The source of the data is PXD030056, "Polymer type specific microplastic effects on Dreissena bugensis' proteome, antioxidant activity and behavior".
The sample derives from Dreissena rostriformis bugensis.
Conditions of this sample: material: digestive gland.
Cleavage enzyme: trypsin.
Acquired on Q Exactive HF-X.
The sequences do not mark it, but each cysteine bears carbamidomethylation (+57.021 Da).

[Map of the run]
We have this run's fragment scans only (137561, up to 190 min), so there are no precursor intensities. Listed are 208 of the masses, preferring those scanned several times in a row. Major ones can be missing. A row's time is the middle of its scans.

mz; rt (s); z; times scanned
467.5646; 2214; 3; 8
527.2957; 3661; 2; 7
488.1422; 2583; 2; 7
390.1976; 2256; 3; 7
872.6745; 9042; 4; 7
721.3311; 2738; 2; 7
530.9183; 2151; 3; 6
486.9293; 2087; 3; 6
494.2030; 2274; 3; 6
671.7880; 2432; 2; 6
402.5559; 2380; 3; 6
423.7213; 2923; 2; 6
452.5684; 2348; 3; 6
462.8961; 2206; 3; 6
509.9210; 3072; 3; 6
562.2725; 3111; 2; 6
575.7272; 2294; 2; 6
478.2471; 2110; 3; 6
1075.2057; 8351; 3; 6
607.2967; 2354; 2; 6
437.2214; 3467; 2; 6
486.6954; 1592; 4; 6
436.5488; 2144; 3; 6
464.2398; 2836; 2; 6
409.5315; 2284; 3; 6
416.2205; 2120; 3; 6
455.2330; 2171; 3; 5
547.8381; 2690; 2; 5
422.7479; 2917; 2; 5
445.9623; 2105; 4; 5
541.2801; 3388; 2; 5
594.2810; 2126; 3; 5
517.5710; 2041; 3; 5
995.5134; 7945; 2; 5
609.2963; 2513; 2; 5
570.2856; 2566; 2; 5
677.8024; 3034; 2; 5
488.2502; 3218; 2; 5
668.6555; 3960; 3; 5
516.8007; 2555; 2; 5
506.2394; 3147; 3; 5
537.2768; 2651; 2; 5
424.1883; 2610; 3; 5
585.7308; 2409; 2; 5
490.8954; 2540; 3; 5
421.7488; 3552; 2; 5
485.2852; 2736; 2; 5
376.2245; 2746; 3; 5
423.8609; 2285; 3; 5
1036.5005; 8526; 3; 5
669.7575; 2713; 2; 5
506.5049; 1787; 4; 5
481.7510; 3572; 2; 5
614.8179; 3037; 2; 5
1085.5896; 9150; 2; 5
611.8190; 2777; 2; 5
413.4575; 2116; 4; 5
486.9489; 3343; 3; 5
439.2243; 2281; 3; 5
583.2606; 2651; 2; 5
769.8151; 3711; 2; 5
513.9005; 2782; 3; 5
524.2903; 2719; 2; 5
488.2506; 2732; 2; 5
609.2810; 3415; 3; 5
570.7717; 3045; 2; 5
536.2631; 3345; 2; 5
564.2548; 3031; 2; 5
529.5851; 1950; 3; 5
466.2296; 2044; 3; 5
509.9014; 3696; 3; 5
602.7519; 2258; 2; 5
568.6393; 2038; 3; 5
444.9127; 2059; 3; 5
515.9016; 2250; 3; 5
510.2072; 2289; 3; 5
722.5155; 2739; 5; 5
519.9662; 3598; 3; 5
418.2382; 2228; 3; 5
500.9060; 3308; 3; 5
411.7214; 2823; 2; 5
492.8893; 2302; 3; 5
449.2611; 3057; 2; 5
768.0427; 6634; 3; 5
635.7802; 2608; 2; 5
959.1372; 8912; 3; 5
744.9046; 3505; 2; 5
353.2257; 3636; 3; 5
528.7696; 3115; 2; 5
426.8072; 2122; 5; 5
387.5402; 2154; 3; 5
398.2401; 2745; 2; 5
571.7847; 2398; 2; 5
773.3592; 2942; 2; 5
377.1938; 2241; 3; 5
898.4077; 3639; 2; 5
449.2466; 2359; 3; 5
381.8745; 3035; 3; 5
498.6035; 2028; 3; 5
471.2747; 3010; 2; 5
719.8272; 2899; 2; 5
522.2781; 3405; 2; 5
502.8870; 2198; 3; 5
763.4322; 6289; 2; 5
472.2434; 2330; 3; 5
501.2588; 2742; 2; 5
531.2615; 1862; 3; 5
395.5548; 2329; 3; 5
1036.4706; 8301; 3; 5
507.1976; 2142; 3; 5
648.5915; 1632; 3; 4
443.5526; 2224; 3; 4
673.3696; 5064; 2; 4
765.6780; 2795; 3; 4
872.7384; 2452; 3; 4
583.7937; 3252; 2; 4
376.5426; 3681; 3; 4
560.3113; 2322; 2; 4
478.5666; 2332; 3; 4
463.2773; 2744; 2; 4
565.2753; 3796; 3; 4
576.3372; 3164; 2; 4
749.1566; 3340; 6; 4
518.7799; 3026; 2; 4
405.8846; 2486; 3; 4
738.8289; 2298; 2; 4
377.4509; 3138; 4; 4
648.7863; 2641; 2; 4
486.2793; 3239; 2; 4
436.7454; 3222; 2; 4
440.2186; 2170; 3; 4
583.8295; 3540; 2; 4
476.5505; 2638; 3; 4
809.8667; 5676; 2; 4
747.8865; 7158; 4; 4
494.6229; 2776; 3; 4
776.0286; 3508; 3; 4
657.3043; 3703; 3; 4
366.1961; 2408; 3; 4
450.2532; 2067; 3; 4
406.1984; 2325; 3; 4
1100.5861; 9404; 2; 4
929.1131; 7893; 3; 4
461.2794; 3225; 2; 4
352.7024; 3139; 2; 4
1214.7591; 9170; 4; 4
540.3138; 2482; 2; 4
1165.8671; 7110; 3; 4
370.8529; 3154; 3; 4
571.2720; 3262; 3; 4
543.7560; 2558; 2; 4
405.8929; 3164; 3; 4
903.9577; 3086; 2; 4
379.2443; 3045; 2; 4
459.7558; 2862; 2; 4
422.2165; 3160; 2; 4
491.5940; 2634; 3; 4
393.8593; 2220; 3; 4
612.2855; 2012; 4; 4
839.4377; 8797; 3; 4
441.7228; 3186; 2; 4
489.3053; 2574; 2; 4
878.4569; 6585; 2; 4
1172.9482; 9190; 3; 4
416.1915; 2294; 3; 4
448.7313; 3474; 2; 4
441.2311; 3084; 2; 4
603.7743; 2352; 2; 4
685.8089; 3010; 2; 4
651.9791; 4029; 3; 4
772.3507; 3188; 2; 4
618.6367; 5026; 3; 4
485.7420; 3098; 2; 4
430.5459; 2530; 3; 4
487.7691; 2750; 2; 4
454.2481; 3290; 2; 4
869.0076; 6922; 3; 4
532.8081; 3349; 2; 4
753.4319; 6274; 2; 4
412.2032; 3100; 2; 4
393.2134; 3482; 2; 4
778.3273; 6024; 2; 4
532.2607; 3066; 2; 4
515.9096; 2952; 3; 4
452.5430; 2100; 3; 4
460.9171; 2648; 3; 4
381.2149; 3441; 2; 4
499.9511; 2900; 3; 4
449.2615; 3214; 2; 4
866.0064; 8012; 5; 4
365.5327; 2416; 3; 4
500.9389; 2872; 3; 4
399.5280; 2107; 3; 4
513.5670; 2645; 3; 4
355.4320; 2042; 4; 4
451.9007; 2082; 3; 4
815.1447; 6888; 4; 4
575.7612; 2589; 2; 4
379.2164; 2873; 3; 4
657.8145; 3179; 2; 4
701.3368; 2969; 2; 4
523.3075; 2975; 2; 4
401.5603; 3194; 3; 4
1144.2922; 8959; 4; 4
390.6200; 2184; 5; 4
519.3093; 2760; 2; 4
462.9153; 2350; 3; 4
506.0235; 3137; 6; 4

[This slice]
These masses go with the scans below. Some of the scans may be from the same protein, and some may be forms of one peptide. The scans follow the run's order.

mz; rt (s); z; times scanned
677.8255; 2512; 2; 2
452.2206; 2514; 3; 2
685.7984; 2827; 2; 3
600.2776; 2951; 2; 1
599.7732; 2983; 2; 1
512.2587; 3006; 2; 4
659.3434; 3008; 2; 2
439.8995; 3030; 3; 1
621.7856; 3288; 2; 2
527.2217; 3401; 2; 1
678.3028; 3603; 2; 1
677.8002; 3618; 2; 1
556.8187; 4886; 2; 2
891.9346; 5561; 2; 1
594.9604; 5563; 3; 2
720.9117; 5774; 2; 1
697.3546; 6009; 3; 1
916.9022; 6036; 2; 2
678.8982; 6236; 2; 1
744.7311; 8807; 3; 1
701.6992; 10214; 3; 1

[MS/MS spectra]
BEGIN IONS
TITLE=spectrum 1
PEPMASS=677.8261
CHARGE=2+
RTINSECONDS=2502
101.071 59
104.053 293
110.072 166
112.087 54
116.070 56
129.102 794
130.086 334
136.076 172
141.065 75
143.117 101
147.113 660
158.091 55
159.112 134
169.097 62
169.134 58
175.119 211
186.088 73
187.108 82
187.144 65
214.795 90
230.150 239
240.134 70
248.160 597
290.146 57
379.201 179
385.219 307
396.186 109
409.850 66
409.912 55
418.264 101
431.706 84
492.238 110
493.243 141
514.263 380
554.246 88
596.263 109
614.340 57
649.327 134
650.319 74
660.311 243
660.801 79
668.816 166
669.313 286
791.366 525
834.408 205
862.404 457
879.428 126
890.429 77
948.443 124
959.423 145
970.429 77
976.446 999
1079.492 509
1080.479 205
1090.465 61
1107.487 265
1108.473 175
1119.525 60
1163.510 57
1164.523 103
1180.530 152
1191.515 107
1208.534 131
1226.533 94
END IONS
Candidate sequences: {"RIDEYNANMTK": 0.99}
From: Laminin subunit beta-1 (DPMN_004230, A0A9D4RVI1, Dreissena polymorpha)
Peaks accounted for:
ion	m/z
y1 +K	147.113
y2 +T	248.160
y3 +M	379.201
y4 +N	493.243
y8	970.429
b3 +RID	385.219
b4 +E	514.263
b6 +YN	791.366
b6 2+	396.186
b7 +A	862.404
b7 2+	431.706
b8 +N	976.446
b9 +M	1107.487
b9 2+	554.246
b10 +T	1208.534
y1-H2O	129.102
y1-NH3	130.086
y2-H2O	230.150
y10-H2O	1180.530
b8-NH3	959.423
b9-NH3	1090.465
b10-NH3	1191.515
b10-NH3 2+	596.263
a7	834.408
a9	1079.492
p-H2O 2+	668.816
p-NH3 2+	669.313
internal NA-CO	158.091
internal NA	186.088
immonium M	104.053
immonium R-NH3	112.087
immonium Y	136.076

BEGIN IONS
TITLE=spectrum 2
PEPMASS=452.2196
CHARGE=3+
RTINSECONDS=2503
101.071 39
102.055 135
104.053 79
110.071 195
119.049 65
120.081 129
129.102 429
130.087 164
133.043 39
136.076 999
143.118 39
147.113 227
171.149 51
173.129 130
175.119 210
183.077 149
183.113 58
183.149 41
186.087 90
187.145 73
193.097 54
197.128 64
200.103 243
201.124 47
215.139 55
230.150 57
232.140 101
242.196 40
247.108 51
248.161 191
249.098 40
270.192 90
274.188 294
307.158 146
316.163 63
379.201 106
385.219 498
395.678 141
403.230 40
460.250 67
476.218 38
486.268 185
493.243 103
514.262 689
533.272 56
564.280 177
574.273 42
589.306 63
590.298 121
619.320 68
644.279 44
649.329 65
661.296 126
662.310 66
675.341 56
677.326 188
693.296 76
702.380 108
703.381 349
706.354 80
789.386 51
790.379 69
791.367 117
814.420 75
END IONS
Same neutral mass as scan 1, at another charge and at about the same time. Shared peaks include that scan's b3, b4, b6, y1, y2, y3 and y4.
Candidate sequences: {"RIDEYNANMTK": 0.99}
From: Laminin subunit beta-1 (DPMN_004230, A0A9D4RVI1, Dreissena polymorpha)
Peaks accounted for:
ion	m/z
y1 +K	147.113
y2 +T	248.161
y3 +M	379.201
y4 +N	493.243
y5 +A	564.280
b2 +RI	270.192
b3 +D	385.219
b4 +E	514.262
b5 +Y	677.326
b6 +N	791.367
y1-H2O	129.102
y1-NH3	130.087
y2-H2O	230.150
y4-NH3	476.218
y6-NH3	661.296
a2	242.196
a4	486.268
a5	649.329
internal NA	186.087
immonium E	102.055
immonium M	104.053
immonium Y	136.076

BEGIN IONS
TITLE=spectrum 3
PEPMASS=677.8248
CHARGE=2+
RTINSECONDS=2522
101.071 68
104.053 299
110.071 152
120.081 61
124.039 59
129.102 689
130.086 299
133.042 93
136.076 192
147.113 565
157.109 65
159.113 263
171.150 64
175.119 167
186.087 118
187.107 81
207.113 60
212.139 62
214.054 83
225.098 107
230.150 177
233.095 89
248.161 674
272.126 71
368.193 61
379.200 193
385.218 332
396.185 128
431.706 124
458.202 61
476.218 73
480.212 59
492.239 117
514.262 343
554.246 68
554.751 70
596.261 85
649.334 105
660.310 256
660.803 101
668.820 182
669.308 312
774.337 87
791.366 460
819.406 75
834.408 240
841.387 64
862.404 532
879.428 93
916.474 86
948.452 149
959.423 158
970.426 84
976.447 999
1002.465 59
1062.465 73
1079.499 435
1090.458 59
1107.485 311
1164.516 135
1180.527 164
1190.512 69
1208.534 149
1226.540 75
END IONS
The same neutral mass as scan 2, at another charge and at about the same time. The peaks in common include that scan's b3, b4, b6, y1, y2 and y3.
Candidate sequences: {"RIDEYNANMTK": 0.99}
From: Laminin subunit beta-1 (DPMN_004230, A0A9D4RVI1, Dreissena polymorpha)
Peaks accounted for:
ion	m/z
y1 +K	147.113
y2 +T	248.161
y3 +M	379.200
y7	841.387
y8 +E	970.426
b3 +RID	385.218
b4 +E	514.262
b6 +YN	791.366
b6 2+	396.185
b7 +A	862.404
b7 2+	431.706
b8 +N	976.447
b9 +M	1107.485
b9 2+	554.246
b10 +T	1208.534
y1-H2O	129.102
y1-NH3	130.086
y2-H2O	230.150
y4-NH3	476.218
y10-H2O	1180.527
b3-NH3	368.193
b6-NH3	774.337
b8-NH3	959.423
b8-NH3 2+	480.212
b9-NH3	1090.458
b10-NH3 2+	596.261
a7	834.408
a8	948.452
a9	1079.499
p-H2O 2+	668.820
p-NH3 2+	669.308
internal NA	186.087
internal MT	233.095
immonium M	104.053
immonium Y	136.076
b9 2+ M+1	554.751

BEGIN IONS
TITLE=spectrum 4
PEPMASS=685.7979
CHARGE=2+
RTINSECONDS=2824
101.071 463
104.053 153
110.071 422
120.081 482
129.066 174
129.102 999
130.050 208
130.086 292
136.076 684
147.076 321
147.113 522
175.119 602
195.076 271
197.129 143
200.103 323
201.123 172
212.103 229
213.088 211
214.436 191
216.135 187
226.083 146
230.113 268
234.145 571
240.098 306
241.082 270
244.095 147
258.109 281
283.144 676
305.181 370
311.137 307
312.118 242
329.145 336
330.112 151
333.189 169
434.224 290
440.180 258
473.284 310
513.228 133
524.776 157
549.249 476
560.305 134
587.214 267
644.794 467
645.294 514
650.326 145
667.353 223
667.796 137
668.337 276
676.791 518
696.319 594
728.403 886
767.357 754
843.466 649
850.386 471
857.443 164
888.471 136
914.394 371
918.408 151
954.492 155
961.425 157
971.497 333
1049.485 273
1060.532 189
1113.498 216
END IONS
Candidate sequences: {"QEAQM(ox)AFDEASK": 0.99}
From: Laminin subunit beta-1 (DPMN_004230, A0A9D4RVI1, Dreissena polymorpha)
Peaks accounted for:
ion	m/z
y1 +K	147.113
y2 +S	234.145
y3 +A	305.181
y4 +E	434.224
y5 +D	549.249
y6 +F	696.319
y7 +A	767.357
y8 +M(ox)	914.394
y10 +AQ	1113.498
b2 +QE	258.109
b3 +A	329.145
y1-H2O	129.102
y1-NH3	130.086
y2-H2O	216.135
y10-CH4SO	1049.485
b2-H2O	240.098
b2-NH3	241.082
b3-H2O	311.137
b3-NH3	312.118
b4-NH3	440.180
b5-NH3	587.214
a1	101.071
a2	230.113
p-H2O 2+	676.791
internal AQ	200.103
immonium M	104.053
immonium F	120.081

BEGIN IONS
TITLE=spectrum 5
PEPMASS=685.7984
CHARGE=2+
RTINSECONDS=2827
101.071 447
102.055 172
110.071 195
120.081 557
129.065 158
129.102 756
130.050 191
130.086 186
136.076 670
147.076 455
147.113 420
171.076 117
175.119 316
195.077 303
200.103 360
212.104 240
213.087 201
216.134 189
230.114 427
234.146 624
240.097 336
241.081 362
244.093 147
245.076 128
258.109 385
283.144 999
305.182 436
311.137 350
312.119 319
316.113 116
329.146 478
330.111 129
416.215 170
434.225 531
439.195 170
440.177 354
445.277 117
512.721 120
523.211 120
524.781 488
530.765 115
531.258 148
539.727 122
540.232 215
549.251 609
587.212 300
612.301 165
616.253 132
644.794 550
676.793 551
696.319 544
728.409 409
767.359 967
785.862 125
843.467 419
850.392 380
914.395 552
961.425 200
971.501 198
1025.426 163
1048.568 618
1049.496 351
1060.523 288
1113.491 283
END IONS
The same precursor as scan 4 and at about the same time. Shared peaks include scan 4's y2, y3, y4, y5, y6, y7, y8 and y10.
Candidate sequences: {"QEAQM(ox)AFDEASK": 0.99}
From: Laminin subunit beta-1 (DPMN_004230, A0A9D4RVI1, Dreissena polymorpha)
Peaks accounted for:
ion	m/z
y1 +K	147.113
y2 +S	234.146
y3 +A	305.182
y4 +E	434.225
y5 +D	549.251
y6 +F	696.319
y7 +A	767.359
y8 +M(ox)	914.395
y10 +AQ	1113.491
b2 +QE	258.109
b3 +A	329.146
y1-H2O	129.102
y1-NH3	130.086
y2-H2O	216.134
y4-H2O	416.215
y8-CH4SO	850.392
y9-NH3	1025.426
y9-H2O 2+	512.721
y10-CH4SO	1049.496
b2-H2O	240.097
b2-NH3	241.081
b3-H2O	311.137
b3-NH3	312.119
b4-H2O	439.195
b4-NH3	440.177
b5-NH3	587.212
a1	101.071
a2	230.114
p-H2O 2+	676.793
internal AQ	200.103
internal DE	245.076
internal DEA	316.113
immonium E	102.055
immonium F	120.081

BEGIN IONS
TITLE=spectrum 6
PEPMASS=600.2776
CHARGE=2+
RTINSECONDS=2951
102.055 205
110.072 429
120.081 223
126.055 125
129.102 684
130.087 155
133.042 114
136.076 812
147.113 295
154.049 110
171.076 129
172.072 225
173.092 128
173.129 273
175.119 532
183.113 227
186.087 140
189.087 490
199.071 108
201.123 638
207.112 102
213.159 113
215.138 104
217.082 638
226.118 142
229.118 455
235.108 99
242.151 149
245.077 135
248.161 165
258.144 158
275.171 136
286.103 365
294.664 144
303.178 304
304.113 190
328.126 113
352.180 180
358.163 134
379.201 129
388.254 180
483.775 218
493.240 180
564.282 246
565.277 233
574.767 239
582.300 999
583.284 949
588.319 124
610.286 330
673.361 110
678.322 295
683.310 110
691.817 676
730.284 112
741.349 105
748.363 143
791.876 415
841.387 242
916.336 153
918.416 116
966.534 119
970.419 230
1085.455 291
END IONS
Candidate sequences: {"IDEYNANMTK picked at isotope +1": 0.99}
From: Laminin subunit beta-1 (DPMN_004230, A0A9D4RVI1, Dreissena polymorpha)
Peaks accounted for:
ion	m/z
y1 +K	147.113
y2 +T	248.161
y3 +M	379.201
y4 +N	493.240
y5 +A	564.282
y6 +N	678.322
y7 +Y	841.387
y9 +DE	1085.455
b2 +ID	229.118
b3 +E	358.163
y1-H2O	129.102
y1-NH3	130.087
a2	201.123
immonium E	102.055
immonium Y	136.076

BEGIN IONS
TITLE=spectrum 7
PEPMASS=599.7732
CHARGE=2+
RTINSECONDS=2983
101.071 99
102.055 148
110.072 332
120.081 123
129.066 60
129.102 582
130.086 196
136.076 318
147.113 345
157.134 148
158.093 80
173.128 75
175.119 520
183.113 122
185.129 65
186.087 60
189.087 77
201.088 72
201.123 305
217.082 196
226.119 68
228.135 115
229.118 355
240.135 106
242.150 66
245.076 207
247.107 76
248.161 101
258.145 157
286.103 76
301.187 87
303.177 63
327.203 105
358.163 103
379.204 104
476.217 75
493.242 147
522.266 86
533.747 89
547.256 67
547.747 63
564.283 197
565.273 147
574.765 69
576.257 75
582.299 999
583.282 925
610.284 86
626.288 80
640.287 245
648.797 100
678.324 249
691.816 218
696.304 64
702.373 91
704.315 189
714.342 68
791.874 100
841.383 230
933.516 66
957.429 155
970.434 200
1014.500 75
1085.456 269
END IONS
Against scan 3, the neutral mass is about 156.10 Da lighter. Recurring here: that scan's y1, y2, y3, y7 and y8. Shifted by that mass: scan 3's b3 to 229.118 (b2 here), b4 to 358.163 (b3 here).
Candidate sequences: {"IDEYNANMTK": 0.99}
From: Laminin subunit beta-1 (DPMN_004230, A0A9D4RVI1, Dreissena polymorpha)
Peaks accounted for:
ion	m/z
y1 +K	147.113
y2 +T	248.161
y3 +M	379.204
y4 +N	493.242
y5 +A	564.283
y6 +N	678.324
y7 +Y	841.383
y8 +E	970.434
y9 +D	1085.456
b2 +ID	229.118
b3 +E	358.163
y1-H2O	129.102
y1-NH3	130.086
y4-NH3	476.217
y5-NH3	547.256
a2	201.123
immonium E	102.055
immonium Y	136.076

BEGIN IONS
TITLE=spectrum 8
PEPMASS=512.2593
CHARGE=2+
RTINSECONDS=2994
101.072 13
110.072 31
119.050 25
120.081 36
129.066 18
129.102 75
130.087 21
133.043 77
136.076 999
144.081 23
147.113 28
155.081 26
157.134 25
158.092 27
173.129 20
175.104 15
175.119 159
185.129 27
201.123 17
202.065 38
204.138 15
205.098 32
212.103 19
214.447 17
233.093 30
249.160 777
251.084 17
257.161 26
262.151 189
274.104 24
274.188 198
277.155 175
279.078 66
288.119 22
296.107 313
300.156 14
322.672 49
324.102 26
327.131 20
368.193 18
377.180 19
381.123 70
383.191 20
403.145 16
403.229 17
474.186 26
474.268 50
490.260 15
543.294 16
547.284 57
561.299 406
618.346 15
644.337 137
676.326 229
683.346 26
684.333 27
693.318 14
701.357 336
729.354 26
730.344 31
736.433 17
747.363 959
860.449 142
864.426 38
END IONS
Candidate sequences: {"YLADSAEVR": 0.99}
From: Laminin subunit beta-1 (DPMN_004230, A0A9D4RVI1, Dreissena polymorpha)
Peaks accounted for:
ion	m/z
y1 +R	175.119
y2 +V	274.188
y3 +E	403.229
y4 +A	474.268
y5 +S	561.299
y6 +D	676.326
y7 +A	747.363
y8 +L	860.449
b2 +YL	277.155
y1-NH3	158.092
y2-NH3	257.161
y5-H2O	543.294
y7-H2O	729.354
a2	249.160
internal LA-CO	157.134
internal LA	185.129
internal ADS	274.104
internal SAE	288.119
internal LAD	300.156
internal DSAE	403.145
immonium Y	136.076
Probable second peptide in the scan: CYGPGLDSR/2 at m/z 512.73, with y2 262.151, b2 324.102, y3 377.180, b3 381.123, y4 490.260, y5 547.284, y6 644.337, y7 701.357, y8 864.426

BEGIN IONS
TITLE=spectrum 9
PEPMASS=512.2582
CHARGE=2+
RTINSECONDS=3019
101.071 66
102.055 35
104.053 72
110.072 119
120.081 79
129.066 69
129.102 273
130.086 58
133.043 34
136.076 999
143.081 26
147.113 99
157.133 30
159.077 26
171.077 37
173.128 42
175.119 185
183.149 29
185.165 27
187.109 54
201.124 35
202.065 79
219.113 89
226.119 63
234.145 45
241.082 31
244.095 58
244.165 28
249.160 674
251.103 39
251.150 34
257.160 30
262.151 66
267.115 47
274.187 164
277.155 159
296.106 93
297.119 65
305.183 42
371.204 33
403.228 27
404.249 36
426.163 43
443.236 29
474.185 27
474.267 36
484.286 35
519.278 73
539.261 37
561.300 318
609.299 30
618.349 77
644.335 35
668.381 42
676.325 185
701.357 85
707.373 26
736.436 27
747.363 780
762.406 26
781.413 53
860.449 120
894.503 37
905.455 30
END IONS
Same precursor as scan 8 and at about the same time. The peaks in common include that scan's y1, y2, y3, y4, y5, y6, y7 and y8.
Candidate sequences: {"YLADSAEVR": 0.99}
From: Laminin subunit beta-1 (DPMN_004230, A0A9D4RVI1, Dreissena polymorpha)
Peaks accounted for:
ion	m/z
y1 +R	175.119
y2 +V	274.187
y3 +E	403.228
y4 +A	474.267
y5 +S	561.300
y6 +D	676.325
y7 +A	747.363
y8 +L	860.449
b2 +YL	277.155
y2-NH3	257.160
a2	249.160
internal SA	159.077
immonium E	102.055
immonium Y	136.076

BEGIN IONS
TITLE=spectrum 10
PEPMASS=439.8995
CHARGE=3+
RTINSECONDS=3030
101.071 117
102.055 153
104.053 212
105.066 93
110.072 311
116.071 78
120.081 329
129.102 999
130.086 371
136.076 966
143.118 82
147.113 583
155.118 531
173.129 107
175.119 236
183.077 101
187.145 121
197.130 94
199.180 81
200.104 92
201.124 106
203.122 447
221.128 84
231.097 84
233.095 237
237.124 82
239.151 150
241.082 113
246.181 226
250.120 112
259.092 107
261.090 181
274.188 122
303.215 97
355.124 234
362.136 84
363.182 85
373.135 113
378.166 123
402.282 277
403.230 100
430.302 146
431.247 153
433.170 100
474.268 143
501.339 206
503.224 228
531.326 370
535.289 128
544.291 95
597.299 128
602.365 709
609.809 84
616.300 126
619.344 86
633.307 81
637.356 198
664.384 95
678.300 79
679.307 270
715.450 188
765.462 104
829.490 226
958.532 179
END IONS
Candidate sequences: {"VMEENLAEVRK": 0.99}
From: Laminin subunit beta-1 (DPMN_004230, A0A9D4RVI1, Dreissena polymorpha)
Peaks accounted for:
ion	m/z
y1 +K	147.113
y2 +R	303.215
y3 +V	402.282
y4 +E	531.326
y5 +A	602.365
y6 +L	715.450
y7 +N	829.490
y8 +E	958.532
y9 2+ +E	544.291
y10 2+ +M	609.809
y1-H2O	129.102
y1-NH3	130.086
y9-H2O 2+	535.289
a2	203.122
internal EEN-H2O	355.124
internal EEN	373.135
immonium E	102.055
immonium M	104.053

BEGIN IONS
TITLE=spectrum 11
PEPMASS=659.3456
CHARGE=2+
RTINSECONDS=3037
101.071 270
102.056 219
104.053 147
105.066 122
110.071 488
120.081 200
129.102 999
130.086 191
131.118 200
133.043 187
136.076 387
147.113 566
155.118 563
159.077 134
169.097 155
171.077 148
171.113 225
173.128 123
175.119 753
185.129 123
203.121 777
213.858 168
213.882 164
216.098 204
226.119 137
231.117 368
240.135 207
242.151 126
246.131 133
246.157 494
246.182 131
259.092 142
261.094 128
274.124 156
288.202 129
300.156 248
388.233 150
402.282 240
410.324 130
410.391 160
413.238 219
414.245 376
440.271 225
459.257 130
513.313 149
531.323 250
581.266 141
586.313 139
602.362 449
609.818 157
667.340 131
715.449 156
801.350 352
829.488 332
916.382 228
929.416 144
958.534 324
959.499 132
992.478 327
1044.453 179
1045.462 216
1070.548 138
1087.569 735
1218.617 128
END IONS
The same neutral mass as scan 10, at another charge and at about the same time. Recurring here: scan 10's y1, y3, y4, y5, y6, y7, y8 and y10 2+.
Candidate sequences: {"VMEENLAEVRK": 0.99}
From: Laminin subunit beta-1 (DPMN_004230, A0A9D4RVI1, Dreissena polymorpha)
Peaks accounted for:
ion	m/z
y1 +K	147.113
y3 +VR	402.282
y4 +E	531.323
y5 +A	602.362
y6 +L	715.449
y7 +N	829.488
y8 +E	958.534
y9 +E	1087.569
y10 +M	1218.617
y10 2+	609.818
b2 +VM	231.117
y1-H2O	129.102
y1-NH3	130.086
y4-H2O	513.313
y9-NH3	1070.548
a2	203.121
internal AEV	300.156
internal LAEV	413.238
immonium E	102.056
immonium M	104.053

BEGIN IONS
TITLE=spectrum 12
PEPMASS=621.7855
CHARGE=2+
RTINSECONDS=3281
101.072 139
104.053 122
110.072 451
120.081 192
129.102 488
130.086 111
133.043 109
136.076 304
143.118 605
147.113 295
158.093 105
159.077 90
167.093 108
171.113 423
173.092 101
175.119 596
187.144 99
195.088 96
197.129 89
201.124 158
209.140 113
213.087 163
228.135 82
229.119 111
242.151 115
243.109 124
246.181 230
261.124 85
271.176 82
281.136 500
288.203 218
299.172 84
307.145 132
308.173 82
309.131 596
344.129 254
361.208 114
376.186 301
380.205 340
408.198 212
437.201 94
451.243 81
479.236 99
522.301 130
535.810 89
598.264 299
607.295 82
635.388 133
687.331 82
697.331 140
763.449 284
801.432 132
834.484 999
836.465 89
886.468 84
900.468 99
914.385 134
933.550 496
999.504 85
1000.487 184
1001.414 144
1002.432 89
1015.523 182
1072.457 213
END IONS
Candidate sequences: {"AVASGCVGSFCK": 0.99}
From: Uncharacterized protein (DPMN_011168, A0A9D4N017, Dreissena polymorpha)
Peaks accounted for:
ion	m/z
y1 +K	147.113
y2 +C	307.145
y5 +GSF	598.264
y6 +V	697.331
y8 +GC	914.385
y9 +S	1001.414
y10 +A	1072.457
b2 +AV	171.113
b3 +A	242.151
y1-H2O	129.102
y1-NH3	130.086
a2	143.118
immonium F	120.081
immonium C(cam)	133.043
Probable second peptide in the scan: GGGHVAQIYAIR/2 at m/z 621.34, with y1 175.119, y2 288.203, b4 309.131, b5 408.198, b6 479.236, y4 522.301, b7 607.295, y5 635.388, y6 763.449, y7 834.484, y8 933.550

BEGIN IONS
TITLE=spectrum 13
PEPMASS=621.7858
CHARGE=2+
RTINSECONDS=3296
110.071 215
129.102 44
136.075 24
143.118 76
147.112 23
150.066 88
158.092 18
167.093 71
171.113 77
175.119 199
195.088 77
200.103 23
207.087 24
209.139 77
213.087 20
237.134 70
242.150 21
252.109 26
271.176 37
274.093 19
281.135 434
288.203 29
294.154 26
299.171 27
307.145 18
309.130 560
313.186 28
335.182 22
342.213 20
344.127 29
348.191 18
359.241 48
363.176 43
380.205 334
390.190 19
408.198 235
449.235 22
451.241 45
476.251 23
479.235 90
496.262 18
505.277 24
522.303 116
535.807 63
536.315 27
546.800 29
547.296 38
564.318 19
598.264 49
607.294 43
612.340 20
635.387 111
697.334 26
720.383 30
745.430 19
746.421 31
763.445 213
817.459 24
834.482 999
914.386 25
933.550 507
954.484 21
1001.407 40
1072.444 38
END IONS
Same precursor as scan 12 and at about the same time. Shared peaks include that scan's b3, y1, y2, y5, y6, y8, y9 and y10.
Candidate sequences: {"AVASGCVGSFCK": 0.90}
From: Uncharacterized protein (DPMN_011168, A0A9D4N017, Dreissena polymorpha)
Peaks accounted for:
ion	m/z
y1 +K	147.112
y2 +C	307.145
y5 +GSF	598.264
y6 +V	697.334
y8 +GC	914.386
y9 +S	1001.407
y10 +A	1072.444
b2 +AV	171.113
b3 +A	242.150
y1-H2O	129.102
a2	143.118
Probable second peptide in the scan: GGGHVAQIYAIR/2 at m/z 621.34, with y1 175.119, y2 288.203, b4 309.130, y3 359.241, b5 408.198, b6 479.235, y4 522.303, b7 607.294, y5 635.387, b8 720.383, y6 763.445, y7 834.482, y8 933.550, b10 954.484

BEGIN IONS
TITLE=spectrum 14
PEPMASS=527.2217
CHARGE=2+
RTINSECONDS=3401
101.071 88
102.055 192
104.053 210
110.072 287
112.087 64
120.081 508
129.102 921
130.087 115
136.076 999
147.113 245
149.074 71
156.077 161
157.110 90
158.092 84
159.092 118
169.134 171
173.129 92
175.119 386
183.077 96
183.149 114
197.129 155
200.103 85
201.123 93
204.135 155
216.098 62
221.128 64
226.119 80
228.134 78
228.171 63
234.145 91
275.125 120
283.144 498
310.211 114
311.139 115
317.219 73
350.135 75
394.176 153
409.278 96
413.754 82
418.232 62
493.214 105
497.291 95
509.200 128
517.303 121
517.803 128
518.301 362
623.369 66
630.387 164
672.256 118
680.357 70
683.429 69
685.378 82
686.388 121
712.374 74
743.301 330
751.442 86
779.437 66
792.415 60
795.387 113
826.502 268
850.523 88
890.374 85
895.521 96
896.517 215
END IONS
Candidate sequences: {"YFAYDCSK": 0.99}
From: Laminin subunit beta-1 (DPMN_004230, A0A9D4RVI1, Dreissena polymorpha)
Peaks accounted for:
ion	m/z
y1 +K	147.113
y2 +S	234.145
y3 +C	394.176
y4 +D	509.200
y5 +Y	672.256
y6 +A	743.301
y7 +F	890.374
b2 +YF	311.139
y1-H2O	129.102
y1-NH3	130.087
a2	283.144
internal AYD	350.135
immonium F	120.081
immonium Y	136.076

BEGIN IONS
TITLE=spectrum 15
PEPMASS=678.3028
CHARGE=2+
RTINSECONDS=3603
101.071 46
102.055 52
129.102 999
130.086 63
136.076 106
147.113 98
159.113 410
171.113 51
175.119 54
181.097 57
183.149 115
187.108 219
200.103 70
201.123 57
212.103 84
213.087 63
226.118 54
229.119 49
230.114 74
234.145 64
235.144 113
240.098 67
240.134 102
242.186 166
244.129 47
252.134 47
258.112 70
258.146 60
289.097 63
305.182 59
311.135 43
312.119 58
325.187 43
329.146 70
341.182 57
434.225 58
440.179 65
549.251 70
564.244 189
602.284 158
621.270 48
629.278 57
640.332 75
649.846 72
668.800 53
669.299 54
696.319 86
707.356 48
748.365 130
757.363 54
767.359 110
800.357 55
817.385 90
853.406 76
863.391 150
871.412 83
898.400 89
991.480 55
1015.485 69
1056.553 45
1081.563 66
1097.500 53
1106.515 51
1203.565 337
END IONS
Candidate sequences: {"QEAQMAFDEASK picked at isotope +1": 0.99}
From: Laminin subunit beta-1 (DPMN_004230, A0A9D4RVI1, Dreissena polymorpha)
Peaks accounted for:
ion	m/z
y1 +K	147.113
y2 +S	234.145
y3 +A	305.182
y4 +E	434.225
y5 +D	549.251
y6 +F	696.319
y7 +A	767.359
y8 +M	898.400
y10 +AQ	1097.500
b2 +QE	258.112
b3 +A	329.146
y1-H2O	129.102
y1-NH3	130.086
b2-H2O	240.098
b3-H2O	311.135
b3-NH3	312.119
b4-NH3	440.179
a1	101.071
a2	230.114
p-H2O 2+	668.800
immonium E	102.055
p-H2O 2+ M+1	669.299

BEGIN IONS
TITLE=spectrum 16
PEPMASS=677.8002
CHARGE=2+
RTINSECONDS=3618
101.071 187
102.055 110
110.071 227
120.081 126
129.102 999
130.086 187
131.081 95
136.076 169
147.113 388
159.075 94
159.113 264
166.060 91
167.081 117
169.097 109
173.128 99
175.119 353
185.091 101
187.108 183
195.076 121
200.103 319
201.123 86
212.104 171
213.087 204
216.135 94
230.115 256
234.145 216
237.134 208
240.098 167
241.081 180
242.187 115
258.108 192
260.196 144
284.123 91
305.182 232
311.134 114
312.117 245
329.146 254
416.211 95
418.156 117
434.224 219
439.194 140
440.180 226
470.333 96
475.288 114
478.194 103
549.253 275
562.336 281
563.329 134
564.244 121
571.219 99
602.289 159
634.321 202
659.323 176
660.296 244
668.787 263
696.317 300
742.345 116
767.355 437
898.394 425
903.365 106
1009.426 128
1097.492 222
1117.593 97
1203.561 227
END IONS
Compared with scan 4, this peptide measures about 16.00 Da lighter. The peaks in common include that scan's b3, y1, y2, y3, y4, y5, y6 and y7. Shifted by that mass: that scan's y8 to 898.394, y10 to 1097.492.
Candidate sequences: {"QEAQMAFDEASK": 0.99}
From: Laminin subunit beta-1 (DPMN_004230, A0A9D4RVI1, Dreissena polymorpha)
Peaks accounted for:
ion	m/z
y1 +K	147.113
y2 +S	234.145
y3 +A	305.182
y4 +E	434.224
y5 +D	549.253
y6 +F	696.317
y7 +A	767.355
y8 +M	898.394
y10 +AQ	1097.492
b2 +QE	258.108
b3 +A	329.146
y1-H2O	129.102
y1-NH3	130.086
y2-H2O	216.135
y4-H2O	416.211
y9-NH3	1009.426
b2-H2O	240.098
b2-NH3	241.081
b3-H2O	311.134
b3-NH3	312.117
b4-H2O	439.194
b4-NH3	440.180
b5-NH3	571.219
b8-H2O	903.365
a1	101.071
a2	230.115
internal AS-CO	131.081
internal AS	159.075
internal AQ	200.103
immonium E	102.055
immonium F	120.081

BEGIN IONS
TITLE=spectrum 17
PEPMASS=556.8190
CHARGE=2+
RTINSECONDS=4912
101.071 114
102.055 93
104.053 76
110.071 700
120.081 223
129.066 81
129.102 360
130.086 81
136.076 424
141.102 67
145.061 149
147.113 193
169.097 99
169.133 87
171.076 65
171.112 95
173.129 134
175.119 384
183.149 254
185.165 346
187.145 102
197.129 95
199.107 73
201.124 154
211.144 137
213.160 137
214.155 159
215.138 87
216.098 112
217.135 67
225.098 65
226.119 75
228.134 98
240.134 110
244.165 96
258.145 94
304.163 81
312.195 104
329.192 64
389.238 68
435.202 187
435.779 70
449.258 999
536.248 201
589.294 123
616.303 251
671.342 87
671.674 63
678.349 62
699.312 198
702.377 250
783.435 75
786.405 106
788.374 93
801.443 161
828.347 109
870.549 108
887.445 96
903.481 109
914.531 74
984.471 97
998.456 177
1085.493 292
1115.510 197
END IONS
Candidate sequences: {"TPLVIAVEDR": 0.99}
From: Uncharacterized protein (DPMN_097152, A0A9D4LCF5, Dreissena polymorpha)
Peaks accounted for:
ion	m/z
y1 +R	175.119
y5	589.294
y6 +I	702.377
y7 +V	801.443
y8 +L	914.531
b2 +TP	199.107
b3 +L	312.195
y7-H2O	783.435
y8-NH3 2+	449.258
a2	171.112
immonium E	102.055

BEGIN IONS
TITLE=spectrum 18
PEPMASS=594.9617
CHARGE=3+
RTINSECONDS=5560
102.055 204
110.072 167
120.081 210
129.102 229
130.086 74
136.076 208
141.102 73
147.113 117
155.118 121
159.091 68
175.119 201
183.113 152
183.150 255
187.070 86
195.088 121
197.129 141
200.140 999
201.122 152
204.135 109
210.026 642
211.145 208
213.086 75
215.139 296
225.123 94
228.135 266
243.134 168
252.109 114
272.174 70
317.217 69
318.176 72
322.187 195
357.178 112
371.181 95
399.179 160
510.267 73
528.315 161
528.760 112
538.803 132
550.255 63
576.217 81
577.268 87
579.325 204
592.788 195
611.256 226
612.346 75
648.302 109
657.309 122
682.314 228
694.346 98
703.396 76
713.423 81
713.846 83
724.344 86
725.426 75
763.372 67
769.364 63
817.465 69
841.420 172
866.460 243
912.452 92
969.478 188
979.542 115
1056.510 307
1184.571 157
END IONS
Candidate sequences: {"NIQ(deam)IEGASGAFDKEFR": 0.70, "N(deam)IQIEGASGAFDKEFR": 0.10, "NIQIEGASGAFDKEFR picked at isotope +1": 0.05}
From: Laminin subunit beta-1 (DPMN_004230, A0A9D4RVI1, Dreissena polymorpha)
Fragments explained for the first candidate:
ion	m/z
y1 +R	175.119
y2 +F	322.187
y4 +KE	579.325
y5 +D	694.346
y6 +F	841.420
y7 +A	912.452
y8 +G	969.478
y9 +S	1056.510
y9 2+	528.760
y11 +GA	1184.571
y11 2+	592.788
y12 2+ +E	657.309
y13 2+ +I	713.846
b2 +NI	228.135
b3 +Q(deam)	357.178
y12-H2O 2+	648.302
y14-H2O 2+	769.364
a2	200.140
immonium E	102.055
immonium F	120.081

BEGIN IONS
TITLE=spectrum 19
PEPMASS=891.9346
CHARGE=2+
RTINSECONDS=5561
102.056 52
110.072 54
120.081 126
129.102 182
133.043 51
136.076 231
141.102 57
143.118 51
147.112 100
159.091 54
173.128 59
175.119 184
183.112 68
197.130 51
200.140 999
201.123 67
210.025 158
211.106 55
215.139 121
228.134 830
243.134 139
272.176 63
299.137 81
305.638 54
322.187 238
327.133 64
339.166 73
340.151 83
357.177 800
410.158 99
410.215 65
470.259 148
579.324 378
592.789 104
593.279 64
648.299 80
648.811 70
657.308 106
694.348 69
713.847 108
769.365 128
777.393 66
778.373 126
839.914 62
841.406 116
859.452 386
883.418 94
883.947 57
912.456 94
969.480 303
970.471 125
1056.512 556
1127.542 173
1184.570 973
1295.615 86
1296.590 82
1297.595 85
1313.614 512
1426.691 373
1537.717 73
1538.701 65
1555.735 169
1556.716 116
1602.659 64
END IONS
Candidate sequences: {"NIQ(deam)IEGASGAFDKEFR": 0.99}
From: Laminin subunit beta-1 (DPMN_004230, A0A9D4RVI1, Dreissena polymorpha)
Peaks accounted for:
ion	m/z
y1 +R	175.119
y2 +F	322.187
y4 +KE	579.324
y5 +D	694.348
y7 +AF	912.456
y8 +G	969.480
y9 +S	1056.512
y10 +A	1127.542
y11 +G	1184.570
y11 2+	592.789
y12 +E	1313.614
y12 2+	657.308
y13 +I	1426.691
y13 2+	713.847
y14 +Q(deam)	1555.735
y14 2+	778.373
b2 +NI	228.134
b3 +Q(deam)	357.177
b4 +I	470.259
y12-H2O	1295.615
y12-NH3	1296.590
y12-H2O 2+	648.299
y14-H2O	1537.717
y14-NH3	1538.701
y14-H2O 2+	769.365
b2-NH3	211.106
b3-H2O	339.166
b3-NH3	340.151
a2	200.140
p-NH3 2+	883.418
internal IQ(deam)-CO	215.139
internal IQ(deam)	243.134
immonium E	102.056
immonium F	120.081
y12-NH3 M+1	1297.595

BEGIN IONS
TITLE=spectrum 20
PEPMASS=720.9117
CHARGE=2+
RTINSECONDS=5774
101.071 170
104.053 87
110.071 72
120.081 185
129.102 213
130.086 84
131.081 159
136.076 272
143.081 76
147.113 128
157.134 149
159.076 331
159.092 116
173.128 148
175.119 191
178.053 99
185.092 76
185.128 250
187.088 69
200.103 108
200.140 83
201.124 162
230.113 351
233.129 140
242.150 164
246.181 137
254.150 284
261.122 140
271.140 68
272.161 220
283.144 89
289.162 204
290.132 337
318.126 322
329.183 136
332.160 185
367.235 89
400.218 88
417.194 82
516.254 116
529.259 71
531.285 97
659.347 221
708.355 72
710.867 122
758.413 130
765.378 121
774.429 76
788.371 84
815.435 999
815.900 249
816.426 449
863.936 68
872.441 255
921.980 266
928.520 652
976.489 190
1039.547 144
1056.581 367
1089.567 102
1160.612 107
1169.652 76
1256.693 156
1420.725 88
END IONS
Candidate sequences: {"IASLQLGVQELNR": 0.99}
From: Laminin subunit beta-1 (DPMN_004230, A0A9D4RVI1, Dreissena polymorpha)
Peaks accounted for:
ion	m/z
y1 +R	175.119
y2 +N	289.162
y4 +EL	531.285
y5 +Q	659.347
y6 +V	758.413
y7 +G	815.435
y8 +L	928.520
y9 +Q	1056.581
y10 +L	1169.652
y11 +S	1256.693
b2 +IA	185.128
b3 +S	272.161
y9-NH3	1039.547
b3-H2O	254.150
b4-H2O	367.235
a2	157.134
internal SLQ	329.183
internal ASLQ	400.218
immonium Q	101.071

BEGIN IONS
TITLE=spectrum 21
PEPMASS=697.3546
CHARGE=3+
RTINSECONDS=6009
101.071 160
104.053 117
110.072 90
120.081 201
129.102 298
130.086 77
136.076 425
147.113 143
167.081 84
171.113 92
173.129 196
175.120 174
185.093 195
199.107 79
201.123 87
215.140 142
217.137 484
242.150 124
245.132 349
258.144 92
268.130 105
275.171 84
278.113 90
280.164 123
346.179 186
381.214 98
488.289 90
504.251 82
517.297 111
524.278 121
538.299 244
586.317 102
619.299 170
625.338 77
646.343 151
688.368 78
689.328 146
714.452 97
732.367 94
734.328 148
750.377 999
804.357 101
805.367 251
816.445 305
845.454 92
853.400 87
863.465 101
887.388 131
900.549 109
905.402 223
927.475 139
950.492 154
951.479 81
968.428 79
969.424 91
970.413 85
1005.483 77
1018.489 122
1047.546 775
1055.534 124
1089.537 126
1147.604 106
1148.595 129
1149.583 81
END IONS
Candidate sequences: no reliable match

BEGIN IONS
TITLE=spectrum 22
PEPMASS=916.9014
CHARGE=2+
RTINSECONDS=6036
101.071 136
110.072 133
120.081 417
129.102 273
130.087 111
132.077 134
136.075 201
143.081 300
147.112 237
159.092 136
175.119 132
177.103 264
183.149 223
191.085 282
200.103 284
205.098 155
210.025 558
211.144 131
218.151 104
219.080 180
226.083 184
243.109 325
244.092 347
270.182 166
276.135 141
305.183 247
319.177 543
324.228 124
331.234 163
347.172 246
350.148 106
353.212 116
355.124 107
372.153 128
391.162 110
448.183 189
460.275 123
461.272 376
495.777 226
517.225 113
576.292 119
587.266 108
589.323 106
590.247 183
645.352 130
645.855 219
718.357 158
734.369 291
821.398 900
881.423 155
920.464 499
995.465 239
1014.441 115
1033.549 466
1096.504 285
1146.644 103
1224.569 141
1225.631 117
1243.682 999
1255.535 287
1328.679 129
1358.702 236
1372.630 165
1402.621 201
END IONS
Candidate sequences: {"SMNQEFTNYEEELAK": 0.99}
From: Laminin subunit beta-1 (DPMN_004230, A0A9D4RVI1, Dreissena polymorpha)
Peaks accounted for:
ion	m/z
y1 +K	147.112
y2 +A	218.151
y3 +L	331.234
y4 +E	460.275
y5 +E	589.323
y6 +E	718.357
y7 +Y	881.423
y8 +N	995.465
y9 +T	1096.504
y11 +EF	1372.630
b2 +SM	219.080
y1-H2O	129.102
y1-NH3	130.087
a2	191.085
immonium Q	101.071
immonium F	120.081
immonium Y	136.075

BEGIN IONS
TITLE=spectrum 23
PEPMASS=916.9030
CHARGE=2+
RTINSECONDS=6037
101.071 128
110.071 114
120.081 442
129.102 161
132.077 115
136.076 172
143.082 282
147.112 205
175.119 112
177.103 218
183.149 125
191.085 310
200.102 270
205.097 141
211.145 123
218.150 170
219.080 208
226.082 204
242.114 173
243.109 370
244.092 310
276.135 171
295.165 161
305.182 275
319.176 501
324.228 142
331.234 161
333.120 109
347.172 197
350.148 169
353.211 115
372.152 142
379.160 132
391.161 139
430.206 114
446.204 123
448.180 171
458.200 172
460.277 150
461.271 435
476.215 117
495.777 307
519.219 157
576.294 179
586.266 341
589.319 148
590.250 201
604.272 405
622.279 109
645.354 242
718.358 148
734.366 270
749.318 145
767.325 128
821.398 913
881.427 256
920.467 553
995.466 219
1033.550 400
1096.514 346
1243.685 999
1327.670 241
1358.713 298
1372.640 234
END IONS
Same precursor as scan 22 and at about the same time. The peaks in common include that scan's y2, y3, y4, y5, y6, y7, y8 and y9.
Candidate sequences: {"SMNQEFTNYEEELAK": 0.99}
From: Laminin subunit beta-1 (DPMN_004230, A0A9D4RVI1, Dreissena polymorpha)
Peaks accounted for:
ion	m/z
y1 +K	147.112
y2 +A	218.150
y3 +L	331.234
y4 +E	460.277
y5 +E	589.319
y6 +E	718.358
y7 +Y	881.427
y8 +N	995.466
y9 +T	1096.514
b2 +SM	219.080
b3 +N	333.120
y1-H2O	129.102
a2	191.085
internal NQE	372.152
internal TNY	379.160
internal NQEF	519.219
immonium Q	101.071
immonium F	120.081
immonium Y	136.076

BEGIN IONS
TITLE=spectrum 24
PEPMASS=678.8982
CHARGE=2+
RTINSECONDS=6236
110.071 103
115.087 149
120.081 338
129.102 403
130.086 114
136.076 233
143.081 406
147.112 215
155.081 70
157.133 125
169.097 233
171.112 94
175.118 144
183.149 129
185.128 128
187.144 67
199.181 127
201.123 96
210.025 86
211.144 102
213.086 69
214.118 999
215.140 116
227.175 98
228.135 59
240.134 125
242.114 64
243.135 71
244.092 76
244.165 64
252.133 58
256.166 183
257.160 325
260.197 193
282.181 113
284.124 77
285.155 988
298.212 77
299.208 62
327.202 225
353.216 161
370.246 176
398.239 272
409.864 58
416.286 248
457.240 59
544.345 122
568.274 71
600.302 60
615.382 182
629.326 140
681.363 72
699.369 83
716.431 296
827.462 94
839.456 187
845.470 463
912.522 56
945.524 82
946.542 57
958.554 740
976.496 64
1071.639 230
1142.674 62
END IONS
Candidate sequences: {"AAAAILETAQGVLK picked at isotope +1": 0.99}
From: Laminin subunit beta-1 (DPMN_004230, A0A9D4RVI1, Dreissena polymorpha)
Peaks accounted for:
ion	m/z
y1 +K	147.112
y2 +L	260.197
y4 +GV	416.286
y5 +Q	544.345
y6 +A	615.382
y7 +T	716.431
y8 +E	845.470
y9 +L	958.554
y10 +I	1071.639
y11 +A	1142.674
b2 +AA	143.081
b3 +A	214.118
b4 +A	285.155
b5 +I	398.239
y1-H2O	129.102
y1-NH3	130.086
y8-H2O	827.462
a2	115.087
a4	257.160
a5	370.246
internal AI-CO	157.133
internal AI	185.128
internal IL-CO	199.181
internal LE-CO	215.140
internal IL	227.175
internal LE	243.135
internal AAI	256.166
internal AIL	298.212
internal AAAI	327.202

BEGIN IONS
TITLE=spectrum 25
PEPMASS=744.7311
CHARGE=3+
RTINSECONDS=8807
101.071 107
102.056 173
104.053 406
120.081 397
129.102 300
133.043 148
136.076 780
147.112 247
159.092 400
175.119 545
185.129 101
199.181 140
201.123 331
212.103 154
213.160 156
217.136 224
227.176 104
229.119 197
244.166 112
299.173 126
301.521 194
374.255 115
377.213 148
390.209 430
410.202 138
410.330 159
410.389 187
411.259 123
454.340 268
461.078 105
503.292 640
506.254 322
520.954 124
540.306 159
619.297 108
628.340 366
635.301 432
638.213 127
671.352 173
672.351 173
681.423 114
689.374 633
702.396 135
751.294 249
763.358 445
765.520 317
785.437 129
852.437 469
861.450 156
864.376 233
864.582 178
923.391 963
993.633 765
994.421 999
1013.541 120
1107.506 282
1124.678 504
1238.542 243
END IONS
Candidate sequences: {"KLVLPTLVEMLACQEETTR picked at isotope +1": 0.99}
From: Uncharacterized protein (DPMN_011168, A0A9D4N017, Dreissena polymorpha)
Peaks accounted for:
ion	m/z
y1 +R	175.119
y3 +TT	377.213
y4 +E	506.254
y5 +E	635.301
y6 +Q	763.358
y7 +C	923.391
y8 +A	994.421
y9 +L	1107.506
y10 +M	1238.542
b4	454.340
b7 +PTL	765.520
b8 +V	864.582
b9 +E	993.633
b10 +M	1124.678
b7-H2O 2+	374.255
internal LA	185.129
internal VE-CO	201.123
internal LV	213.160
internal VE	229.119
internal VLPT	411.259
immonium Q	101.071
immonium E	102.056
immonium M	104.053
immonium C(cam)	133.043

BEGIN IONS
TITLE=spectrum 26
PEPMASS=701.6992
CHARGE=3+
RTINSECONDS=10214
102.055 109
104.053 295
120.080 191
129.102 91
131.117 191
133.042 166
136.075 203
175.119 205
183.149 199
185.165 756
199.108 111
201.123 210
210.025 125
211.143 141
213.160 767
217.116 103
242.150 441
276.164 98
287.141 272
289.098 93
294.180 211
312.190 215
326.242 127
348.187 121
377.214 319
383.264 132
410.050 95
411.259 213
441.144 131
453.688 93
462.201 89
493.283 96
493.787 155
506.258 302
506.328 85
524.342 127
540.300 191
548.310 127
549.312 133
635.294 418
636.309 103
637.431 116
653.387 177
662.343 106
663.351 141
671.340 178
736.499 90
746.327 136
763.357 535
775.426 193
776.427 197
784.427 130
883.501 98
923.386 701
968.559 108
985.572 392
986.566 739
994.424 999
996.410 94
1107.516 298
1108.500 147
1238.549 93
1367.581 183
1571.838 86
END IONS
Candidate sequences: {"LVLPTLVEMLACQEETTR": 0.99}
From: Uncharacterized protein (DPMN_011168, A0A9D4N017, Dreissena polymorpha)
Peaks accounted for:
ion	m/z
y1 +R	175.119
y2 +T	276.164
y3 +T	377.214
y4 +E	506.258
y5 +E	635.294
y6 +Q	763.357
y7 +C	923.386
y7 2+	462.201
y8 +A	994.424
y9 +L	1107.516
y10 +M	1238.549
y11 +E	1367.581
b2 +LV	213.160
b3 +L	326.242
b5 +PT	524.342
b6 +L	637.431
b7 +V	736.499
y6-NH3	746.327
y7-NH3 2+	453.688
b5-H2O	506.328
a2	185.165
internal LP-CO	183.149
internal PT	199.108
internal LP	211.143
internal CQ	289.098
internal LPT-H2O	294.180
internal LPT	312.190
internal VLPT	411.259
internal PTLVE	540.300
internal PTLVEM	671.340
immonium E	102.055
immonium M	104.053
immonium C(cam)	133.042

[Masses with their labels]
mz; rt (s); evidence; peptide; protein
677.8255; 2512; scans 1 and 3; RIDEYNANMTK; Laminin subunit beta-1 (A0A9D4RVI1)
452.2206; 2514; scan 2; RIDEYNANMTK; Laminin subunit beta-1 (A0A9D4RVI1)
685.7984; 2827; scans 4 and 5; QEAQM(ox)AFDEASK; Laminin subunit beta-1 (A0A9D4RVI1)
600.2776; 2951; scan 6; IDEYNANMTK picked at isotope +1; Laminin subunit beta-1 (A0A9D4RVI1)
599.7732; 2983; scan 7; IDEYNANMTK; Laminin subunit beta-1 (A0A9D4RVI1)
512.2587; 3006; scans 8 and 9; YLADSAEVR; Laminin subunit beta-1 (A0A9D4RVI1)
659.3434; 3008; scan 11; VMEENLAEVRK; Laminin subunit beta-1 (A0A9D4RVI1)
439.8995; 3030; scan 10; VMEENLAEVRK; Laminin subunit beta-1 (A0A9D4RVI1)
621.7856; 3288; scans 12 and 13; AVASGCVGSFCK; Uncharacterized protein (A0A9D4N017)
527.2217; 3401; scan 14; YFAYDCSK; Laminin subunit beta-1 (A0A9D4RVI1)
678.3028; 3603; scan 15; QEAQMAFDEASK picked at isotope +1; Laminin subunit beta-1 (A0A9D4RVI1)
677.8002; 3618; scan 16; QEAQMAFDEASK; Laminin subunit beta-1 (A0A9D4RVI1)
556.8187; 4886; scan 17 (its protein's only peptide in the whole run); TPLVIAVEDR; Uncharacterized protein (A0A9D4LCF5) (rests on one peptide)
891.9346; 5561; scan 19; NIQ(deam)IEGASGAFDKEFR; Laminin subunit beta-1 (A0A9D4RVI1)
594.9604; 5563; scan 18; NIQ(deam)IEGASGAFDKEFR (uncertain); Laminin subunit beta-1 (A0A9D4RVI1)
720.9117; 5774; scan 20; IASLQLGVQELNR; Laminin subunit beta-1 (A0A9D4RVI1)
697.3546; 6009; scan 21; unassigned; -
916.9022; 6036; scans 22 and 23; SMNQEFTNYEEELAK; Laminin subunit beta-1 (A0A9D4RVI1)
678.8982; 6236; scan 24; AAAAILETAQGVLK picked at isotope +1; Laminin subunit beta-1 (A0A9D4RVI1)
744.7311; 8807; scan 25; KLVLPTLVEMLACQEETTR picked at isotope +1; Uncharacterized protein (A0A9D4N017)
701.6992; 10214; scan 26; LVLPTLVEMLACQEETTR; Uncharacterized protein (A0A9D4N017)

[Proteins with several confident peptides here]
- Scans 1, 2, 3, 4, 5, 6, 7, 8, 9, 10, 11, 14, 15, 16, 18, 19, 20, 22, 23 and 24: 10 peptides of Laminin subunit beta-1 (DPMN_004230, A0A9D4RVI1, Dreissena polymorpha). These scans cover residues 198-205, 1225-1251, 1305-1317, 1361-1369, 1488-1499, 1595-1608, 1752-1766 and 1770-1780 of its 1797 residues.
- Scans 12, 13, 25 and 26: 3 peptides of Uncharacterized protein (DPMN_011168, A0A9D4N017, Dreissena polymorpha). These scans cover residues 22-52 of its 74 residues.